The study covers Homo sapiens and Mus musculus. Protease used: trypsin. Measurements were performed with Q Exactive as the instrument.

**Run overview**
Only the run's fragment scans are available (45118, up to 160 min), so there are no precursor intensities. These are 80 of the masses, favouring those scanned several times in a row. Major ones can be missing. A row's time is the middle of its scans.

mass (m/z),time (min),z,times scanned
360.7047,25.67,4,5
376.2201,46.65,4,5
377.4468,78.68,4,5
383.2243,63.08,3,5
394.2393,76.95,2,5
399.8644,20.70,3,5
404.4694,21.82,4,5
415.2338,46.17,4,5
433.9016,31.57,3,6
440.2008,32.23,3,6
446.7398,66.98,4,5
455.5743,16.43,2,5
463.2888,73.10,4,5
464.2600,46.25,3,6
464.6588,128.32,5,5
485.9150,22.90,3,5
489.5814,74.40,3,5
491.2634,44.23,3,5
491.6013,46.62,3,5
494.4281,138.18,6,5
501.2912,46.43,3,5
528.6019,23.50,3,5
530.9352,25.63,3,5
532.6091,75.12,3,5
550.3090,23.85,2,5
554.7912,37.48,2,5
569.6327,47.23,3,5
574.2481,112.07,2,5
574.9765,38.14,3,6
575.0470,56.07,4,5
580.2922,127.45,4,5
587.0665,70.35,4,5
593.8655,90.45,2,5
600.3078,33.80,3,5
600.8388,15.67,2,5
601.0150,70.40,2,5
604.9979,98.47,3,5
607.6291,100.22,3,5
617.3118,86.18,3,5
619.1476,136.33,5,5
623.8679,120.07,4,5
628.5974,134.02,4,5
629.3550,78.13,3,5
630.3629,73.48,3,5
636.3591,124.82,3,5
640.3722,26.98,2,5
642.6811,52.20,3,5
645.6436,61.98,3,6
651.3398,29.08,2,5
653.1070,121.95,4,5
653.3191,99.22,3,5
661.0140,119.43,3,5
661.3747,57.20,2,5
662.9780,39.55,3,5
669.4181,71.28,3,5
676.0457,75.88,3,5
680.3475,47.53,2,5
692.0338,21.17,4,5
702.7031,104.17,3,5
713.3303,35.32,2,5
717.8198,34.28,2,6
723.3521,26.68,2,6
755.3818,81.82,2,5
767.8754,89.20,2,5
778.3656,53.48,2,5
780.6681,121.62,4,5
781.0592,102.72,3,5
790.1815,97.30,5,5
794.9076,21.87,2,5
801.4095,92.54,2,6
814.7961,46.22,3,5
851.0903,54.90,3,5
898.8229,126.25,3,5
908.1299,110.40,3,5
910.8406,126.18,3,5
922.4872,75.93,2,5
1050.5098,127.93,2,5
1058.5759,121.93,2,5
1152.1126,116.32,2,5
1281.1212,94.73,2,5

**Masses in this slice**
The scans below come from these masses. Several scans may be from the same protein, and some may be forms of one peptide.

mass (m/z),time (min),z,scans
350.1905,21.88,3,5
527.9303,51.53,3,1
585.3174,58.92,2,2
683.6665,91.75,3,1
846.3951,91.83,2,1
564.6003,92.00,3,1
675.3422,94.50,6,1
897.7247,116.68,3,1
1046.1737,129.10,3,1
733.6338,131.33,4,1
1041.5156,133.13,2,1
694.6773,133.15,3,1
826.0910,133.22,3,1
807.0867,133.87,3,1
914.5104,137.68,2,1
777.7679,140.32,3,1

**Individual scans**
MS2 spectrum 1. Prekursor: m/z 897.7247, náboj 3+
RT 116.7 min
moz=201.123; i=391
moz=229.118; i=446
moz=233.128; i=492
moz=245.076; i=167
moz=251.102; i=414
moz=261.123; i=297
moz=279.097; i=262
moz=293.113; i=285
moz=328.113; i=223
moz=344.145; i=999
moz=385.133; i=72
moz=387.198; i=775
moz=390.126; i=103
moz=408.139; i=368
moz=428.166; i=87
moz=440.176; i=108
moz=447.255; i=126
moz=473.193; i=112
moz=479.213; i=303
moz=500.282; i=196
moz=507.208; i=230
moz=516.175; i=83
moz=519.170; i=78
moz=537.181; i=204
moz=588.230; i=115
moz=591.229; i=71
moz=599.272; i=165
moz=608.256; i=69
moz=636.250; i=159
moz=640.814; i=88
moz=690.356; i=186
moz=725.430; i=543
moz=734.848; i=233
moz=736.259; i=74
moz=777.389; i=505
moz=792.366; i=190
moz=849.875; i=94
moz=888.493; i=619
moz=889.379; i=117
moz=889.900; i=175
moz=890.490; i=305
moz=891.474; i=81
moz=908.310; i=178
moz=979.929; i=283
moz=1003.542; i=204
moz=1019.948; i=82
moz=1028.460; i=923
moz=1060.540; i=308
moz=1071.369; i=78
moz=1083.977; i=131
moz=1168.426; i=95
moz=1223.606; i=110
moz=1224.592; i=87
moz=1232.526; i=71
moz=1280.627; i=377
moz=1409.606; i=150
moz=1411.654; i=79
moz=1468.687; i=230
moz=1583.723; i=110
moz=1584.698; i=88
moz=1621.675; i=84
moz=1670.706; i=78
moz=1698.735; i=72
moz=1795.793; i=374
Peak identities: y3+ at 387.198, y4+ at 500.282, y6+ at 725.430, y7+ at 888.493, y9+ at 1060.540, y10+ at 1223.606, y11+ at 1280.627, y11++ at 640.814, y12+ at 1411.654, y13+ at 1468.687, y13++ at 734.848, y14+ at 1583.723, y14++ at 792.366, y15+ at 1698.735, y15++ at 849.875, y16+ at 1795.793, y17++ at 979.929, y18++ at 1028.460, b2+ at 229.118, b3+ at 344.145, b4+ at 507.208, b5+ at 636.250, y18-NH3++ at 1019.948, y19-H2O++ at 1083.977, a2+ at 201.123, a4+ at 479.213, a5+ at 608.256, PY-CO internal at 233.128, ED internal at 245.076, DY-CO internal at 251.102, PY internal at 261.123, DY internal at 279.097, YE internal at 293.113, PDD internal at 328.113, PDDG internal at 385.133, EDY internal at 408.139, PDDGM internal at 516.175, EDYE internal at 537.181, PYPDD internal at 588.230
Match: VEDYEPYPDDGMGYGDYPKLPDR (confidence 0.99)
Protein: NADH dehydrogenase [ubiquinone] 1 beta subcomplex subunit 8, mitochondrial (NDUFB8, O95169)

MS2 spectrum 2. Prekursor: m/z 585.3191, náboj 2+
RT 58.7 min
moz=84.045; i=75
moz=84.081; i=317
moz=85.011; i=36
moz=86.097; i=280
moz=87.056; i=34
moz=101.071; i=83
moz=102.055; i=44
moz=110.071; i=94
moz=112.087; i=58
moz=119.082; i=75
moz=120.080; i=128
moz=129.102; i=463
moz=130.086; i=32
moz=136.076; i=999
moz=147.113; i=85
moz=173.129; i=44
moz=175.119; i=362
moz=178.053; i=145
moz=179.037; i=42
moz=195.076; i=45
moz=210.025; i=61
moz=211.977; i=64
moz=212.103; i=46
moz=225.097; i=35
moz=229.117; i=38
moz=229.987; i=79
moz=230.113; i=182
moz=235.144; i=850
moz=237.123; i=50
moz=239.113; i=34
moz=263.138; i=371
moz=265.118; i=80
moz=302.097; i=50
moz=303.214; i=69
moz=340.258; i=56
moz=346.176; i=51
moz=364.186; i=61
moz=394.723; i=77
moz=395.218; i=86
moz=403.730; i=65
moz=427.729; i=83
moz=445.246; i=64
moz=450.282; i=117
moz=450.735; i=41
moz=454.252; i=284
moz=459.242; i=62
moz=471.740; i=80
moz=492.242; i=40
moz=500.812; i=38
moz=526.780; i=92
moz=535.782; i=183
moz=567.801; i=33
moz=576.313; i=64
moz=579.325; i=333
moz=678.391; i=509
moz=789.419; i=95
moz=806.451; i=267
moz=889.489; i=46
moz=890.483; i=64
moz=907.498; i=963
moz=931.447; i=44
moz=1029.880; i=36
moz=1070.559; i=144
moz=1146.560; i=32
Peak identities: y1+ at 175.119, y2+ at 303.214, y3+ at 450.282, y4+ at 579.325, y5+ at 678.391, y6+ at 806.451, y6++ at 403.730, y7+ at 907.498, y7++ at 454.252, y8+ at 1070.559, y8++ at 535.782, b2+ at 263.138, b3+ at 364.186, b4+ at 492.242, y6-NH3+ at 789.419, y6-H2O++ at 394.723, y6-NH3++ at 395.218, y7-H2O+ at 889.489, y7-H2O++ at 445.246, y8-H2O++ at 526.780, b3-H2O+ at 346.176, a2+ at 235.144, parent-H2O++ at 576.313, TQ-H2O internal at 212.103, VE internal at 229.117, TQ internal at 230.113, YT-CO internal at 237.123, YT internal at 265.118, immonium E-H2O at 84.045, immonium K-NH3 at 84.081, immonium Q at 101.071, immonium E at 102.055, immonium R-NH3 at 112.087, immonium F at 120.080, immonium Y at 136.076
Match: VYTQVEFKR (confidence 0.99)
Protein: Large ribosomal subunit protein mL40 (MRPL40, Q9NQ50)

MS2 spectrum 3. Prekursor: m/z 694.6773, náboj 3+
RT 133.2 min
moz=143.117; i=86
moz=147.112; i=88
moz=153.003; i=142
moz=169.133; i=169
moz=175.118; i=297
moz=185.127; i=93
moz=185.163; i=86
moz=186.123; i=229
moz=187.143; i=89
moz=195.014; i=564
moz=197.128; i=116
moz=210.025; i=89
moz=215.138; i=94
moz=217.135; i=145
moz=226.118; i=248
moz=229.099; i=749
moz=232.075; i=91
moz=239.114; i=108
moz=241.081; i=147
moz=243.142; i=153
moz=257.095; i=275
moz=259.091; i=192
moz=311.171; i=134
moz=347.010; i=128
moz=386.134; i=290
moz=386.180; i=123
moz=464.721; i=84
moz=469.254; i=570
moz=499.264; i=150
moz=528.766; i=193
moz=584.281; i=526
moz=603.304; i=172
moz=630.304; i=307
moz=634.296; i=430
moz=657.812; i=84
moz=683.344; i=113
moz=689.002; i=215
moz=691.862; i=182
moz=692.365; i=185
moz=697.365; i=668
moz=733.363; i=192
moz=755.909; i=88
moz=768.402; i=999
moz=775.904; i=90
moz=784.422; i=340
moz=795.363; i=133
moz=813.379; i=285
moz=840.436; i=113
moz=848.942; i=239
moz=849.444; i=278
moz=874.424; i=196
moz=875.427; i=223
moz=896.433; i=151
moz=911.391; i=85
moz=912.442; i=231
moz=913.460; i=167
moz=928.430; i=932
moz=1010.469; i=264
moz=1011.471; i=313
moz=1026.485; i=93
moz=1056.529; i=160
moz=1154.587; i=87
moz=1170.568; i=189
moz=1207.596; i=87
Peak identities: y1+ at 175.118, y3+ at 469.254, y4+ at 584.281, y5+ at 697.365, y6+ at 768.402, y7+ at 928.430, y7++ at 464.721, y8+ at 1056.529, y8++ at 528.766, y9+ at 1170.568, y11++ at 691.862, y12++ at 755.909, y13++ at 784.422, y14++ at 848.942, y15++ at 913.460, b2+ at 257.095, b3+ at 386.134, b7+ at 813.379, b8+ at 912.442, b9+ at 1026.485, b10+ at 1154.587, b11++ at 657.812, y11-NH3++ at 683.344, y13-NH3++ at 775.904, y14-NH3++ at 840.436, b7-H2O+ at 795.363, a2+ at 229.099, parent-NH3+++ at 689.002, AL internal at 185.127, GK internal at 186.123, C(cam)A internal at 232.075, EE-H2O internal at 241.081, NK internal at 243.142, EE internal at 259.091, y11++ iso1 at 692.365, y14++ iso1 at 849.444
Match: C(pyrocam)LEEGKLVNKC(cam)ALDFFR (confidence 0.75)
Protein: NADH dehydrogenase [ubiquinone] 1 alpha subcomplex subunit 8 (NDUFA8, P51970), if the peptide is right

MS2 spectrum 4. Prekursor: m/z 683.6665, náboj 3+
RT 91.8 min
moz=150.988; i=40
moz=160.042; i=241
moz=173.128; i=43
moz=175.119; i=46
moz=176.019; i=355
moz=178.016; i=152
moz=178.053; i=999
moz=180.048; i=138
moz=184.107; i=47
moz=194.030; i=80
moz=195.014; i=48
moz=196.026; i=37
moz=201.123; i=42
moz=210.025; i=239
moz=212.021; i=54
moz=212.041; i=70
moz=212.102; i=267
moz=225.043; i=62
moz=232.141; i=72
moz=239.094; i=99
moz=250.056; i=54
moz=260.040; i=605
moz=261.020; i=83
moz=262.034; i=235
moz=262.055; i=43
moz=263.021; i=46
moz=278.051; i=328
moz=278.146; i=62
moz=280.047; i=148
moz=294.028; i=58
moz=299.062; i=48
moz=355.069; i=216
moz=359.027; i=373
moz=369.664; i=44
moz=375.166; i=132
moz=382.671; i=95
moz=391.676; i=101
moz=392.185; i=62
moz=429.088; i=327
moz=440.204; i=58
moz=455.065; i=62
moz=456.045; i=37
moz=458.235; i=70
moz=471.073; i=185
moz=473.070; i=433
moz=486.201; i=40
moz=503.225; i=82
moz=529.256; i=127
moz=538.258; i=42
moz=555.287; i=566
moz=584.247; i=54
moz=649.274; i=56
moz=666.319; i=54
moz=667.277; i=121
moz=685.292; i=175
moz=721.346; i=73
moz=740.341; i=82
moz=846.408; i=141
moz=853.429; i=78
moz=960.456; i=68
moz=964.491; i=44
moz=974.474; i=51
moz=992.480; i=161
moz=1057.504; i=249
Peak identities: y1+ at 175.119, y2+ at 232.141, y4+ at 458.235, y5+ at 555.287, y5++ at 278.146, y7+ at 846.408, y8+ at 960.456, y9+ at 1057.504, y9++ at 529.256, b5+ at 584.247, b6+ at 685.292, b7++ at 391.676, b8++ at 440.204, b9+ at 992.480, y5-NH3+ at 538.258, y6-NH3+ at 666.319, b6-H2O+ at 667.277, b7-H2O++ at 382.671, b9-H2O+ at 974.474, a9+ at 964.491, PNY internal at 375.166, PNYQ internal at 503.225
Match: EGPHYTPPIPNYQPPEGR (confidence 0.99)
Protein: Large ribosomal subunit protein mL40 (MRPL40, Q9NQ50)

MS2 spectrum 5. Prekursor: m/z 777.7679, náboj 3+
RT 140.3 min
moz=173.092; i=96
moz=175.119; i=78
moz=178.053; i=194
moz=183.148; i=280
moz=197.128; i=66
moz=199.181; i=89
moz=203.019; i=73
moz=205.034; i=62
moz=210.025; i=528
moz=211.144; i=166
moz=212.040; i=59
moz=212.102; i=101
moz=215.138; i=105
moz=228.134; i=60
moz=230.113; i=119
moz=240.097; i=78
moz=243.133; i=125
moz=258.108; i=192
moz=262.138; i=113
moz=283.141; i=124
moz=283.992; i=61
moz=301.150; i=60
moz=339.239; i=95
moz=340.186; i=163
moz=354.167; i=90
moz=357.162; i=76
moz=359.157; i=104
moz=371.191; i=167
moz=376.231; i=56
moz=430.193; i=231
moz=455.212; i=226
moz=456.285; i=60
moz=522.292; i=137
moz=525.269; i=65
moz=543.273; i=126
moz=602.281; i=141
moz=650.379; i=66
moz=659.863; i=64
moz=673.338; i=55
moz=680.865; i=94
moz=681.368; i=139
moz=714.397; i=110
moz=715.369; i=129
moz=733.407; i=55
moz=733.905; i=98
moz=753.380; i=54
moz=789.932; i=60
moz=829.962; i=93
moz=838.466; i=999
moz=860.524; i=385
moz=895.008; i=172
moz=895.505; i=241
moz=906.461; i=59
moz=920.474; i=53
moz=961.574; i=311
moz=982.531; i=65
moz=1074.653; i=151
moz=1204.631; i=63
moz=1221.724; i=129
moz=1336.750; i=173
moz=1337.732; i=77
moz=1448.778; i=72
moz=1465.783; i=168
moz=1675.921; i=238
Peak identities: y2+ at 262.138, y4+ at 522.292, y5+ at 650.379, y7+ at 860.524, y8+ at 961.574, y9+ at 1074.653, y10+ at 1221.724, y11+ at 1336.750, y12+ at 1465.783, y12++ at 733.407, y13++ at 789.932, y14+ at 1675.921, y14++ at 838.466, y15++ at 895.008, b2+ at 173.092, b3+ at 301.150, b4+ at 430.193, b5+ at 543.273, y11-H2O++ at 659.863, y12-NH3+ at 1448.778, y14-NH3++ at 829.962, b3-H2O+ at 283.141, b5-H2O+ at 525.269, IP-CO internal at 183.148, IT-H2O internal at 197.128, IP internal at 211.144, TQ-H2O internal at 212.102, IT internal at 215.138, TQ internal at 230.113, QE-H2O internal at 240.097, EL internal at 243.133, QE internal at 258.108, PLK internal at 339.239, PIE internal at 340.186, TQE internal at 359.157, QEL internal at 371.191, PIED internal at 455.212, PIEDF internal at 602.281, PIEDFI internal at 715.369, y15++ iso1 at 895.505
Match: ATQELIPIEDFITPLKFLDK (confidence 0.99)
Protein: Large ribosomal subunit protein mL40 (MRPL40, Q9NQ50)

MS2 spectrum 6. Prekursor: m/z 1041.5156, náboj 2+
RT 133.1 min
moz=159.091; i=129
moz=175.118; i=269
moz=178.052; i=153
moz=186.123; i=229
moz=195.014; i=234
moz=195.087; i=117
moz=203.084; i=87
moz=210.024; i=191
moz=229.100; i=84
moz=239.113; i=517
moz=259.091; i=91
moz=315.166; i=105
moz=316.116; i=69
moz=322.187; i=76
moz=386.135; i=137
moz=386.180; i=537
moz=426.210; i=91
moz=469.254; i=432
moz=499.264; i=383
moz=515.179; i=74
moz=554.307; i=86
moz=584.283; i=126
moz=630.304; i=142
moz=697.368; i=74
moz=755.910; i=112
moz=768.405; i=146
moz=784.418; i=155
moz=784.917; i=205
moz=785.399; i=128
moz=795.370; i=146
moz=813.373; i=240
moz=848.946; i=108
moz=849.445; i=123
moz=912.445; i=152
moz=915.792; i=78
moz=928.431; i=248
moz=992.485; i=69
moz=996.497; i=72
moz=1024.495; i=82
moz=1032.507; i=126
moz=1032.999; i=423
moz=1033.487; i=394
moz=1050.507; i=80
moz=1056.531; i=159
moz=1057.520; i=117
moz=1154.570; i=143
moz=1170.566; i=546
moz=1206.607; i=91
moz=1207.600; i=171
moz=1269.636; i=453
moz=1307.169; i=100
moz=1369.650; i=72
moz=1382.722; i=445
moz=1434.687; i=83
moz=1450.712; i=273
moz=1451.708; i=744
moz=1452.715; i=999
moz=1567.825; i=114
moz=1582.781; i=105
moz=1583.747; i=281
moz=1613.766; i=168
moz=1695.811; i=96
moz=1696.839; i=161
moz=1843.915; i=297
Peak identities: y1+ at 175.118, y2+ at 322.187, y3+ at 469.254, y4+ at 584.283, y5+ at 697.368, y6+ at 768.405, y7+ at 928.431, y8+ at 1056.531, y9+ at 1170.566, y10+ at 1269.636, y11+ at 1382.722, y12++ at 755.910, y13+ at 1567.825, y13++ at 784.418, y14++ at 848.946, b3+ at 386.135, b4+ at 515.179, b7+ at 813.373, b8+ at 912.445, b10+ at 1154.570, b14+ at 1613.766, b7-H2O+ at 795.370, a2+ at 229.100, parent-H2O++ at 1032.507, parent-NH3++ at 1032.999, EGK internal at 315.166, y13++ iso1 at 784.917, y14++ iso1 at 849.445
Match: C(pyrocam)LEEGKLVNKC(cam)ALDFFR (confidence 0.70)
Protein: NADH dehydrogenase [ubiquinone] 1 alpha subcomplex subunit 8 (NDUFA8, P51970), if the peptide is right

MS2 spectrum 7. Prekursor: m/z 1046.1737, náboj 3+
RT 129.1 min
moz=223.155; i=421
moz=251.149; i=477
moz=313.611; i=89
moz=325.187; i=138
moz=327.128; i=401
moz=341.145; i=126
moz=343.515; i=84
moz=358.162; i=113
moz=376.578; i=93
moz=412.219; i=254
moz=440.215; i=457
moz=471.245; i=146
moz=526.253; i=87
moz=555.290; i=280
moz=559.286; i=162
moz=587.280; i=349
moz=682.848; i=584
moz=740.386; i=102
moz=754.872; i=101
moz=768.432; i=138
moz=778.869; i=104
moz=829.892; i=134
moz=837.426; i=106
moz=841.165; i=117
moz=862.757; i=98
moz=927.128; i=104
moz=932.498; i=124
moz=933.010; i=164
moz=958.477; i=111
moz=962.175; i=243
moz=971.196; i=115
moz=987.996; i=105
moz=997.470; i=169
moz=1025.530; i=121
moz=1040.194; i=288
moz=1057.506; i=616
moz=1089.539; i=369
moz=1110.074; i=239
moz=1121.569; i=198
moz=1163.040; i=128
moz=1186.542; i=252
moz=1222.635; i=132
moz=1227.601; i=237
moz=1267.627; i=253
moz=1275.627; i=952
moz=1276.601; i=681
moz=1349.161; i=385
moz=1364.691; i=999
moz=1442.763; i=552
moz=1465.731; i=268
Peak identities: y5+ at 555.290, y9+ at 1057.506, y11+ at 1267.627, y12+ at 1364.691, y12++ at 682.848, y13+ at 1465.731, y22++ at 1275.627, y23++ at 1349.161, b3+ at 327.128, b4+ at 440.215, b5+ at 587.280, b13++ at 754.872, b21++ at 1227.601, a4+ at 412.219, a5+ at 559.286, parent-H2O+++ at 1040.194, PNL internal at 325.187
Match: DPNLFPFEKEGPHYTPPIPNYQPPEGR (confidence 0.90)
Protein: Large ribosomal subunit protein mL40 (MRPL40, Q9NQ50)

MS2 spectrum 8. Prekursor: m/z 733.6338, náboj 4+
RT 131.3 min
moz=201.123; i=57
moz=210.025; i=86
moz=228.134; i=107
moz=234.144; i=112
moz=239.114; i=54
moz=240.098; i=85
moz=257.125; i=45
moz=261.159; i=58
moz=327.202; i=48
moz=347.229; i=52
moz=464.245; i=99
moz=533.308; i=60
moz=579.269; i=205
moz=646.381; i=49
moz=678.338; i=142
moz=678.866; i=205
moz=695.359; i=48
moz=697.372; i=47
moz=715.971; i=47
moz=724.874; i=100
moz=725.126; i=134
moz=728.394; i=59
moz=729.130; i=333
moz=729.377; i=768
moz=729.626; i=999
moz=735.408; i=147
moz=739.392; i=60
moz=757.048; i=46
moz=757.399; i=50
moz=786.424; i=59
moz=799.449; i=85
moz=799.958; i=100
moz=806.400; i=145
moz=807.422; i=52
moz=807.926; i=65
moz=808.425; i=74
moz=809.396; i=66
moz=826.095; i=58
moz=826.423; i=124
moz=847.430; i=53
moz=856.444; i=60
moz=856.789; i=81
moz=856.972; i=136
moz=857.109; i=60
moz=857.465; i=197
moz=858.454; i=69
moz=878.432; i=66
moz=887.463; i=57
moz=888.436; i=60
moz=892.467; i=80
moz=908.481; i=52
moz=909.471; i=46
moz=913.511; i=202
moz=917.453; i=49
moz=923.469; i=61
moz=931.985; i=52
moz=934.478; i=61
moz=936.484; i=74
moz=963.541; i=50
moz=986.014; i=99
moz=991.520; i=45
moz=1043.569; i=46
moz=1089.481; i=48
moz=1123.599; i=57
Peak identities: y2+ at 234.144, y3+ at 347.229, y6+ at 646.381, y8+ at 858.454, y12++ at 678.866, y13++ at 735.408, y14++ at 799.449, y14+++ at 533.308, y15++ at 856.972, y16++ at 913.511, y21+++ at 826.095, y23+++ at 892.467, b2+ at 257.125, b2-H2O+ at 239.114, b2-NH3+ at 240.098, b9-NH3+ at 1089.481, parent-H2O++++ at 729.130, parent-NH3++++ at 729.377, parent-NH3++++ iso1 at 729.626, y14++ iso1 at 799.958, y21+++ iso1 at 826.423
Match: QQAKFDEC(cam)VLDKLGWVRPDLGELSK (confidence 0.90)
Protein: NADH dehydrogenase [ubiquinone] 1 alpha subcomplex subunit 8 (NDUFA8, P51970)

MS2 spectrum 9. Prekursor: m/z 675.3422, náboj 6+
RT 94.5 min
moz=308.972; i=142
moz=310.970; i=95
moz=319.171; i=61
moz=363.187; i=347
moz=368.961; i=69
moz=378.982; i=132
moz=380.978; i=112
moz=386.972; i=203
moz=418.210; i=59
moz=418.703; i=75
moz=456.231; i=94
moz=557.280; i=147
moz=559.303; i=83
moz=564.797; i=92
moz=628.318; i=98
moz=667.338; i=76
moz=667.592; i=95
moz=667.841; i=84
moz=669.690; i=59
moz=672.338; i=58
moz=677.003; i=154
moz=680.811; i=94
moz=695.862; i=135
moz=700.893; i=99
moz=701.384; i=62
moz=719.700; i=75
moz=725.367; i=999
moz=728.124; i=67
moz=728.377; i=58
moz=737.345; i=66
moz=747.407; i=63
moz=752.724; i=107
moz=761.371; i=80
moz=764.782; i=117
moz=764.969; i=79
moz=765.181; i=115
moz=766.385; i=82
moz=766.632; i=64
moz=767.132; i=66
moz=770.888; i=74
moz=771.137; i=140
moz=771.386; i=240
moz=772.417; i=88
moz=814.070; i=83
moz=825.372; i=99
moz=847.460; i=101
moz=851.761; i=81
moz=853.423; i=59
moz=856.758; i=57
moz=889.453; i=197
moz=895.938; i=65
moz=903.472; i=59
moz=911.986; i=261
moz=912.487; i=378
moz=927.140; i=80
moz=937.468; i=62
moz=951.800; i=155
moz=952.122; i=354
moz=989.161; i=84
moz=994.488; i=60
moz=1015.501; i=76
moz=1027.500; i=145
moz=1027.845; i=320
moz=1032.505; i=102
Peak identities: y3+ at 319.171, y4+ at 456.231, y5+ at 557.280, y6+ at 628.318, y7+ at 725.367, y7++ at 363.187, y8+ at 853.423, y17++ at 895.938, b19+++ at 752.724, b23+++ at 889.453, b24+++ at 927.140, b26+++ at 989.161, b27+++ at 1027.500, y8-H2O++ at 418.210, y8-NH3++ at 418.703, parent-NH3^6 at 672.338
Match: VKTDRPLPENPYHSRPRPDPSPEIEGDLQPATHGSR at M+1 (confidence 0.55) / VKTDRPLPEN(deam)PYHSRPRPDPSPEIEGDLQPATHGSR (confidence 0.20)
Either deamidation, or the instrument picked a heavier isotope.
Protein: NADH dehydrogenase [ubiquinone] 1 alpha subcomplex subunit 8 (NDUFA8, P51970), if the peptide is right

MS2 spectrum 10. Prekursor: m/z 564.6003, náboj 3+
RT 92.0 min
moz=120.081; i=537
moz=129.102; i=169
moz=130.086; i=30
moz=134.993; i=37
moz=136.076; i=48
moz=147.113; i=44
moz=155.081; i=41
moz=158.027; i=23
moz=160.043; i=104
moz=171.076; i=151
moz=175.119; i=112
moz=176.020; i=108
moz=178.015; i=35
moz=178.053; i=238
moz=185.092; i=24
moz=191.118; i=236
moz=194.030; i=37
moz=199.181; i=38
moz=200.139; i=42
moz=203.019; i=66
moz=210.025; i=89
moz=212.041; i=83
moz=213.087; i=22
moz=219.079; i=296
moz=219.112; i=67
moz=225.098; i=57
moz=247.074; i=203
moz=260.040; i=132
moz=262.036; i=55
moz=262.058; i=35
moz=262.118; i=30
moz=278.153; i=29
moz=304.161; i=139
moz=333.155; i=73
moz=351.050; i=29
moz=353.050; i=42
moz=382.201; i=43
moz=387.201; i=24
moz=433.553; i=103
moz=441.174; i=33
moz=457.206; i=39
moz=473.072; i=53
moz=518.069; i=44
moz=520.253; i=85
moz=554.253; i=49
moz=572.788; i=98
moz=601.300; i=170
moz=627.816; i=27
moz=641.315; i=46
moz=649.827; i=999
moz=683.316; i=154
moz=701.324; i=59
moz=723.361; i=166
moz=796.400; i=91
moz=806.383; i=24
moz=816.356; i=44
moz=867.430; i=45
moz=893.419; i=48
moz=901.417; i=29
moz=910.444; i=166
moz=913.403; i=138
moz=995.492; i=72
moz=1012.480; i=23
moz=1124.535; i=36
Peak identities: y1+ at 175.119, y2+ at 304.161, y9++ at 572.788, y10++ at 601.300, y11++ at 649.827, y11+++ at 433.553, y12++ at 723.361, b2+ at 247.074, y7-NH3+ at 867.430, y11-NH3++ at 641.315, a2+ at 219.079, PG internal at 155.081, immonium F at 120.081, immonium Y at 136.076
Match: DMFPGPYPRTPEER (confidence 0.90)
Protein: NADH dehydrogenase [ubiquinone] 1 beta subcomplex subunit 8, mitochondrial (NDUFB8, O95169)

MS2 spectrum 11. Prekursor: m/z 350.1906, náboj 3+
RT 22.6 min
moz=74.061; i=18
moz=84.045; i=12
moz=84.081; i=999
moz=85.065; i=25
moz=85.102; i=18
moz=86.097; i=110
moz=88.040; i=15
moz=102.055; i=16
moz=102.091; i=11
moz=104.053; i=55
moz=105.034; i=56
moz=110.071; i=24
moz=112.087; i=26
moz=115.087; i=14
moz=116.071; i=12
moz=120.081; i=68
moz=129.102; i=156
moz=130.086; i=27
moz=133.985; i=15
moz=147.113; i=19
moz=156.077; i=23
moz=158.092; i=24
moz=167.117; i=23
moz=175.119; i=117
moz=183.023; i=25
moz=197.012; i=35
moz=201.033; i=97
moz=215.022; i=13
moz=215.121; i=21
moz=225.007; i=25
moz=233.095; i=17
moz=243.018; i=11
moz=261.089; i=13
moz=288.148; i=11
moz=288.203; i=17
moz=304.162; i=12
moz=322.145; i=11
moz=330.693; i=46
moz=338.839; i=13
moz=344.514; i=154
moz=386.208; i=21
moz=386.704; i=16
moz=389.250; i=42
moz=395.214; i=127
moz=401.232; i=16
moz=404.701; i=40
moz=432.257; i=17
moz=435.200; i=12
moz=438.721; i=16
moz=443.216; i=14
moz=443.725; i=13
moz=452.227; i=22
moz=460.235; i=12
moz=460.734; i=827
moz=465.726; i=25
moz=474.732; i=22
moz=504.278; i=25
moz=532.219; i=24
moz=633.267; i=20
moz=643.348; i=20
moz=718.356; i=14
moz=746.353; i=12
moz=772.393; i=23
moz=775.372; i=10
Peak identities: y1+ at 175.119, y2+ at 288.203, y3+ at 389.250, y4+ at 504.278, y5++ at 330.693, y6++ at 395.214, y7++ at 460.734, y1-NH3+ at 158.092, y5-NH3+ at 643.348, y6-NH3+ at 772.393, y6-H2O++ at 386.208, y6-NH3++ at 386.704, b5-NH3++ at 322.145, parent-NH3+++ at 344.514, ME-CO internal at 233.095, ME internal at 261.089, MERD internal at 532.219, immonium T at 74.061, immonium E-H2O at 84.045, immonium K-NH3 at 84.081, immonium L/I at 86.097, immonium D at 88.040, immonium E at 102.055, immonium M at 104.053, immonium R-NH3 at 112.087
Match: KMERDTIR (confidence 0.99)
Protein: Large ribosomal subunit protein mL40 (MRPL40, Q9NQ50)

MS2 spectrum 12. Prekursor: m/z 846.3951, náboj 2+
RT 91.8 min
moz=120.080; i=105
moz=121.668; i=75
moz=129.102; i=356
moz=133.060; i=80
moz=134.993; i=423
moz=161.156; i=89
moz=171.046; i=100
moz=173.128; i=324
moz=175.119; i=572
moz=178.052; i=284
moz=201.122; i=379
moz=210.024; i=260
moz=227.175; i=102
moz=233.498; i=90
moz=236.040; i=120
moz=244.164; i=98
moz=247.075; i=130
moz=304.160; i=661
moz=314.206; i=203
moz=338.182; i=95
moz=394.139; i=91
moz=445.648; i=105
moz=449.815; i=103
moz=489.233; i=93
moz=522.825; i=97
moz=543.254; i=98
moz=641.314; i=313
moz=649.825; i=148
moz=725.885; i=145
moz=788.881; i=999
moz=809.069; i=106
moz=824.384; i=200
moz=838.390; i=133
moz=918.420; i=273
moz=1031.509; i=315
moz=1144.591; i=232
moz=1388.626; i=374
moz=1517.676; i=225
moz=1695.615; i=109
The same neutral mass as scan 10, in a different charge state and at about the same time. The peaks in common include scan 10's b2+, y1+, y2+ and y11++.
Peak identities: y1+ at 175.119, y2+ at 304.160, y11++ at 649.825, y13++ at 788.881, b2+ at 247.075, b3+ at 394.139, b12+ at 1388.626, b13+ at 1517.676, y11-NH3++ at 641.314, immonium F at 120.080
Match: DMFPGPYPRTPEER (confidence 0.90)
Protein: NADH dehydrogenase [ubiquinone] 1 beta subcomplex subunit 8, mitochondrial (NDUFB8, O95169)

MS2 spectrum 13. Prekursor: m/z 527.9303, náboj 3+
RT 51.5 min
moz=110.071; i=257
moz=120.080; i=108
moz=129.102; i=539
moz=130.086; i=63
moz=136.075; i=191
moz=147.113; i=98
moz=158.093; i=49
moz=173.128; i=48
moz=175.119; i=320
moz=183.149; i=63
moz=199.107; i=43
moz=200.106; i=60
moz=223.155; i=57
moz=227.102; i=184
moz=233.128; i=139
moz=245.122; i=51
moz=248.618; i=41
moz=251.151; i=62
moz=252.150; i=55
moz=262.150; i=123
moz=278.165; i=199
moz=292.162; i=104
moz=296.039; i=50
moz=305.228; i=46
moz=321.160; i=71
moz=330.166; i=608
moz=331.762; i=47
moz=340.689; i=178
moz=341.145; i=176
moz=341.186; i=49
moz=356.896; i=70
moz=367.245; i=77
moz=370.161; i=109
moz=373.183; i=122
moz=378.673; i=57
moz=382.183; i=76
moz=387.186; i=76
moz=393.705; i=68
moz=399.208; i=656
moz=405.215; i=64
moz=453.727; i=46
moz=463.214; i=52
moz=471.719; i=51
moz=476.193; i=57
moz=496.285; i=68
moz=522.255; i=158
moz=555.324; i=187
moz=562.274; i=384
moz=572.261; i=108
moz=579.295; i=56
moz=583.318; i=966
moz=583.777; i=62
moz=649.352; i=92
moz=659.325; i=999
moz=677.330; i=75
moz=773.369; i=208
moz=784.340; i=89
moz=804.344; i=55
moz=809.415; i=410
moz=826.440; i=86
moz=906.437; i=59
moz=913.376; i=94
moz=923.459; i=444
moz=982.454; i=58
Peak identities: y1+ at 175.119, y2+ at 262.150, y3+ at 399.208, y3++ at 200.106, y4+ at 562.274, y5+ at 659.325, y5++ at 330.166, y6+ at 773.369, y6++ at 387.186, b3+ at 373.183, b5+ at 583.318, b5++ at 292.162, b6++ at 340.689, b7+ at 809.415, b7++ at 405.215, b8+ at 923.459, y1-NH3+ at 158.093, y2-NH3+ at 245.122, y3-NH3+ at 382.183, y5-H2O++ at 321.160, y6-NH3++ at 378.673, b8-NH3+ at 906.437, b10-NH3++ at 583.777, a5+ at 555.324, parent-NH3+++ at 522.255, PE-CO internal at 199.107, PE internal at 227.102, PEN internal at 341.145, RPL internal at 367.245, immonium H at 110.071, immonium Y at 136.075
Match: TDRPLPENPYHSR (confidence 0.99)
Protein: NADH dehydrogenase [ubiquinone] 1 alpha subcomplex subunit 8 (NDUFA8, P51970)

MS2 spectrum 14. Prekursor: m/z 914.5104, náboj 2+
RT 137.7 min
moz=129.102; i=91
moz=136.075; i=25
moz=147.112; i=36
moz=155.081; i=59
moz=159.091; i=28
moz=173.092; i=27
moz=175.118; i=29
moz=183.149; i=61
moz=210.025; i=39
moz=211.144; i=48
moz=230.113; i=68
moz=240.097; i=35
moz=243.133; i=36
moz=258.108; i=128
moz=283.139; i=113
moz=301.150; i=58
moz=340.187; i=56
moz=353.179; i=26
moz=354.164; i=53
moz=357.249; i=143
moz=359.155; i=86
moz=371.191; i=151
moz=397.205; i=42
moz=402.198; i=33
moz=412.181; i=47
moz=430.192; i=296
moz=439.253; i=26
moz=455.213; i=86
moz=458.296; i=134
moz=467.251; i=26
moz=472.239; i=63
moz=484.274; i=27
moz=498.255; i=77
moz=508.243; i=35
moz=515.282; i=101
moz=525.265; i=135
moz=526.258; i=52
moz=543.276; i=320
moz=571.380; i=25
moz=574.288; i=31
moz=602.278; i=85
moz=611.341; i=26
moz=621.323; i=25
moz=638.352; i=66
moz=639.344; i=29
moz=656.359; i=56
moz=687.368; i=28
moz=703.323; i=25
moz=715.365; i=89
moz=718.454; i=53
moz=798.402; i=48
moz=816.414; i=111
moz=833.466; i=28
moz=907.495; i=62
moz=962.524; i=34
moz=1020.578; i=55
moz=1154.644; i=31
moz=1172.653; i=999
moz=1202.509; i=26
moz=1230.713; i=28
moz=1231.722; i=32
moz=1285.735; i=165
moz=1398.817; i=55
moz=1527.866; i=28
Relative to scan 5, the neutral mass is about 503.28 Da lighter. Recurring here: that scan's b2+, b3+, b4+ and b5+. Moved by the same mass: that scan's y7+ to 357.249 (y3+ here), y8+ to 458.296 (y4+ here), y9+ to 571.380 (y5+ here), y10+ to 718.454 (y6+ here), y12+ to 962.524 (y8+ here).
Peak identities: y1+ at 147.112, y3+ at 357.249, y4+ at 458.296, y5+ at 571.380, y6+ at 718.454, y8+ at 962.524, y10+ at 1172.653, y11+ at 1285.735, y12+ at 1398.817, y13+ at 1527.866, b2+ at 173.092, b3+ at 301.150, b4+ at 430.192, b5+ at 543.276, b6+ at 656.359, y1-H2O+ at 129.102, y10-H2O+ at 1154.644, b2-H2O+ at 155.081, b3-H2O+ at 283.139, b4-H2O+ at 412.181, b5-H2O+ at 525.265, b6-H2O+ at 638.352, a4+ at 402.198, a5+ at 515.282, IP-CO internal at 183.149, IP internal at 211.144, TQ internal at 230.113, QE-H2O internal at 240.097, EL internal at 243.133, QE internal at 258.108, PIE internal at 340.187, QEL-H2O internal at 353.179, TQE internal at 359.155, QEL internal at 371.191, PIED internal at 455.213, TQEL internal at 472.239, QELI internal at 484.274, PIEDF internal at 602.278, PIEDFI internal at 715.365
Match: ATQELIPIEDFITPLK (confidence 0.99)
Protein: Large ribosomal subunit protein mL40 (MRPL40, Q9NQ50)

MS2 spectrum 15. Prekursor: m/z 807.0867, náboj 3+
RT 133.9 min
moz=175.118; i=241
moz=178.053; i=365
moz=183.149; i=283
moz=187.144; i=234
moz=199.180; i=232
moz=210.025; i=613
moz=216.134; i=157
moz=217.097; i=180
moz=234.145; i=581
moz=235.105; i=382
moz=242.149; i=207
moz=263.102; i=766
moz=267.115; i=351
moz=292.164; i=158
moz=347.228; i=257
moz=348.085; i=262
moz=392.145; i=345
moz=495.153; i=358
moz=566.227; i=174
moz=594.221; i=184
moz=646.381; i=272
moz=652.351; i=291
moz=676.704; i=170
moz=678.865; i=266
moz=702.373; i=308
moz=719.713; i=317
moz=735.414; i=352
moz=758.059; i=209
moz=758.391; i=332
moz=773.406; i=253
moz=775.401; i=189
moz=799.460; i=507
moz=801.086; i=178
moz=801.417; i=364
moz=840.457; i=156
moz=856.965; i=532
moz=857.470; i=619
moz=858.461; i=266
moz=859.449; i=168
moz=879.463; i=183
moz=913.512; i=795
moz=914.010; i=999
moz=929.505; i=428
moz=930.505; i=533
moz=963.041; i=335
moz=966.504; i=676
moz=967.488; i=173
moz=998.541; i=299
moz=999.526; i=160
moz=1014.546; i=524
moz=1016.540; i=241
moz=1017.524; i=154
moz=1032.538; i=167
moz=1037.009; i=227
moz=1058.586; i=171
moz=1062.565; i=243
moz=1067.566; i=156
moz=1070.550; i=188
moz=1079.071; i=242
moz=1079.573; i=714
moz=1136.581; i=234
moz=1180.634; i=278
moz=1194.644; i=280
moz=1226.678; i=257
Against scan 8, the neutral mass is about 512.27 Da lighter. Recurring here: scan 8's y3+, y6+, y8+, y12++, y13++, y14++, y15++ and y16++.
Peak identities: y2+ at 234.145, y3+ at 347.228, y6+ at 646.381, y8+ at 858.461, y9+ at 1014.546, y12++ at 678.865, y13++ at 735.414, y14++ at 799.460, y15++ at 856.965, y16++ at 913.512, y17++ at 963.041, y18+++ at 676.704, y19++ at 1079.071, y19+++ at 719.713, y20++ at 1136.581, y20+++ at 758.059, b2+ at 263.102, b3+ at 392.145, b4+ at 495.153, b5+ at 594.221, b18++ at 1037.009, y2-H2O+ at 216.134, y8-H2O+ at 840.457, y19-NH3++ at 1070.550, a2+ at 235.105, a5+ at 566.227, parent-H2O+++ at 801.086, parent-NH3+++ at 801.417, DEC internal at 348.085, y20+++ iso1 at 758.391, y15++ iso1 at 857.470, y16++ iso1 at 914.010
Match: FDECVLDKLGWVRPDLGELSK (confidence 0.99)
Protein: NADH dehydrogenase [ubiquinone] 1 alpha subcomplex subunit 8 (NDUFA8, P51970)

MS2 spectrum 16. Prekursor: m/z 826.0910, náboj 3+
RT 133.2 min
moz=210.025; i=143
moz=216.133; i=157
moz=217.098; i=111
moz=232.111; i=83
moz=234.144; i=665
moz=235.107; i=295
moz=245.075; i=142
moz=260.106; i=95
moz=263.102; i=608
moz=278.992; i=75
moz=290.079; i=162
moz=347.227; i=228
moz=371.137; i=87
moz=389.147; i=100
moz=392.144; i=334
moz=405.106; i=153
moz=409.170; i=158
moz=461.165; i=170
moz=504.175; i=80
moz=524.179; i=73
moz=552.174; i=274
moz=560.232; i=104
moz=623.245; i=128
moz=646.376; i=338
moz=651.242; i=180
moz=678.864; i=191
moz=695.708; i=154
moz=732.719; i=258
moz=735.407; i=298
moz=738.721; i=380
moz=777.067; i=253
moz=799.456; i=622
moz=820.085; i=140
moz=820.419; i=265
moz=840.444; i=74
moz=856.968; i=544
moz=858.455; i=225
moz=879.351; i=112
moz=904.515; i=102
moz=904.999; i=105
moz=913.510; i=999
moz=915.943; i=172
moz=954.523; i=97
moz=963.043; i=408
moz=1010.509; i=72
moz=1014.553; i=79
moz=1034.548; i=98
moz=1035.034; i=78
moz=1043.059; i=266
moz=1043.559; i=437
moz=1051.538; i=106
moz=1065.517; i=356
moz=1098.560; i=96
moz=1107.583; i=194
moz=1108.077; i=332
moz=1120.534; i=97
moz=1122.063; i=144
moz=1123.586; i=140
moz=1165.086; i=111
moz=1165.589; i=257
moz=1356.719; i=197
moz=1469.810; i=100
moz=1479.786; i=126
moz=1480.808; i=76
Relative to scan 15, the neutral mass is about 57.01 Da heavier. Shared peaks include scan 15's y8+, y9+, y12++, y13++, y14++, y15++, y16++ and y17++. Shifted by that mass, divided by the ion's charge: that scan's b4+ to 552.174, b5+ to 651.242, b18++ to 1065.517, y18+++ to 695.708, y19++ to 1107.583.
Peak identities: y2+ at 234.144, y3+ at 347.227, y6+ at 646.376, y8+ at 858.455, y9+ at 1014.553, y12+ at 1356.719, y12++ at 678.864, y13+ at 1469.810, y13++ at 735.407, y14++ at 799.456, y15++ at 856.968, y16++ at 913.510, y17++ at 963.043, y18++ at 1043.059, y18+++ at 695.708, y19++ at 1107.583, y19+++ at 738.721, y20++ at 1165.086, y20+++ at 777.067, b2+ at 263.102, b3+ at 392.144, b4+ at 552.174, b5+ at 651.242, b7+ at 879.351, b9+ at 1120.534, b15++ at 915.943, b18++ at 1065.517, b19++ at 1122.063, y2-H2O+ at 216.133, y8-H2O+ at 840.444, y16-NH3++ at 904.999, y17-NH3++ at 954.523, y18-NH3++ at 1034.548, a2+ at 235.107, a4+ at 524.179, a5+ at 623.245, parent-H2O+++ at 820.085, parent-NH3+++ at 820.419, C(cam)V-CO internal at 232.111, DE internal at 245.075, C(cam)V internal at 260.106, EC(cam) internal at 290.079, EC(cam)V-H2O internal at 371.137, EC(cam)V internal at 389.147, DEC(cam) internal at 405.106, DEC(cam)V internal at 504.175, y18++ iso1 at 1043.559, y19++ iso1 at 1108.077, y20++ iso1 at 1165.589
Match: FDEC(cam)VLDKLGWVRPDLGELSK (confidence 0.99)
Protein: NADH dehydrogenase [ubiquinone] 1 alpha subcomplex subunit 8 (NDUFA8, P51970)

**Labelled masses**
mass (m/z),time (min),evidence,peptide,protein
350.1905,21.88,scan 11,KMERDTIR,MRPL40
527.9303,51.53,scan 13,TDRPLPENPYHSR,NDUFA8
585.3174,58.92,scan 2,VYTQVEFKR,MRPL40
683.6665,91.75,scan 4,EGPHYTPPIPNYQPPEGR,MRPL40
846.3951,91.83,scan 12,DMFPGPYPRTPEER,NDUFB8
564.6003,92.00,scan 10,DMFPGPYPRTPEER,NDUFB8
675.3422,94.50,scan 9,VKTDRPLPENPYHSRPRPDPSPEIEGDLQPATHGSR at M+1 (uncertain),"NDUFA8, if the peptide is right"
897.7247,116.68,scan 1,VEDYEPYPDDGMGYGDYPKLPDR,NDUFB8
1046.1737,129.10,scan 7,DPNLFPFEKEGPHYTPPIPNYQPPEGR,MRPL40
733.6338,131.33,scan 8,QQAKFDEC(cam)VLDKLGWVRPDLGELSK,NDUFA8
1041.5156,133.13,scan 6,C(pyrocam)LEEGKLVNKC(cam)ALDFFR (uncertain),"NDUFA8, if the peptide is right"
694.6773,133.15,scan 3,C(pyrocam)LEEGKLVNKC(cam)ALDFFR (uncertain),"NDUFA8, if the peptide is right"
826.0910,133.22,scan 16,FDEC(cam)VLDKLGWVRPDLGELSK,NDUFA8
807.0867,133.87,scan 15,FDECVLDKLGWVRPDLGELSK,NDUFA8
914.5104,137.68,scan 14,ATQELIPIEDFITPLK,MRPL40
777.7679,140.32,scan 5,ATQELIPIEDFITPLKFLDK,MRPL40

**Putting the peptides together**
- Scans 1, 10 and 12: 2 peptides of NADH dehydrogenase [ubiquinone] 1 beta subcomplex subunit 8, mitochondrial (NDUFB8, O95169). These scans cover residues 35-48 and 59-81 of its 186 residues.
- Scans 2, 4, 5, 7, 11 and 14: 6 peptides of Large ribosomal subunit protein mL40 (MRPL40, Q9NQ50). These scans cover residues 78-97, 130-137, 165-191 and 198-206 of its 206 residues.
- Scans 8, 13, 15 and 16: 3 peptides of NADH dehydrogenase [ubiquinone] 1 alpha subcomplex subunit 8 (NDUFA8, P51970). These scans cover residues 103-127 and 133-145 of its 172 residues. Scans 3, 6 and 9 may belong here too.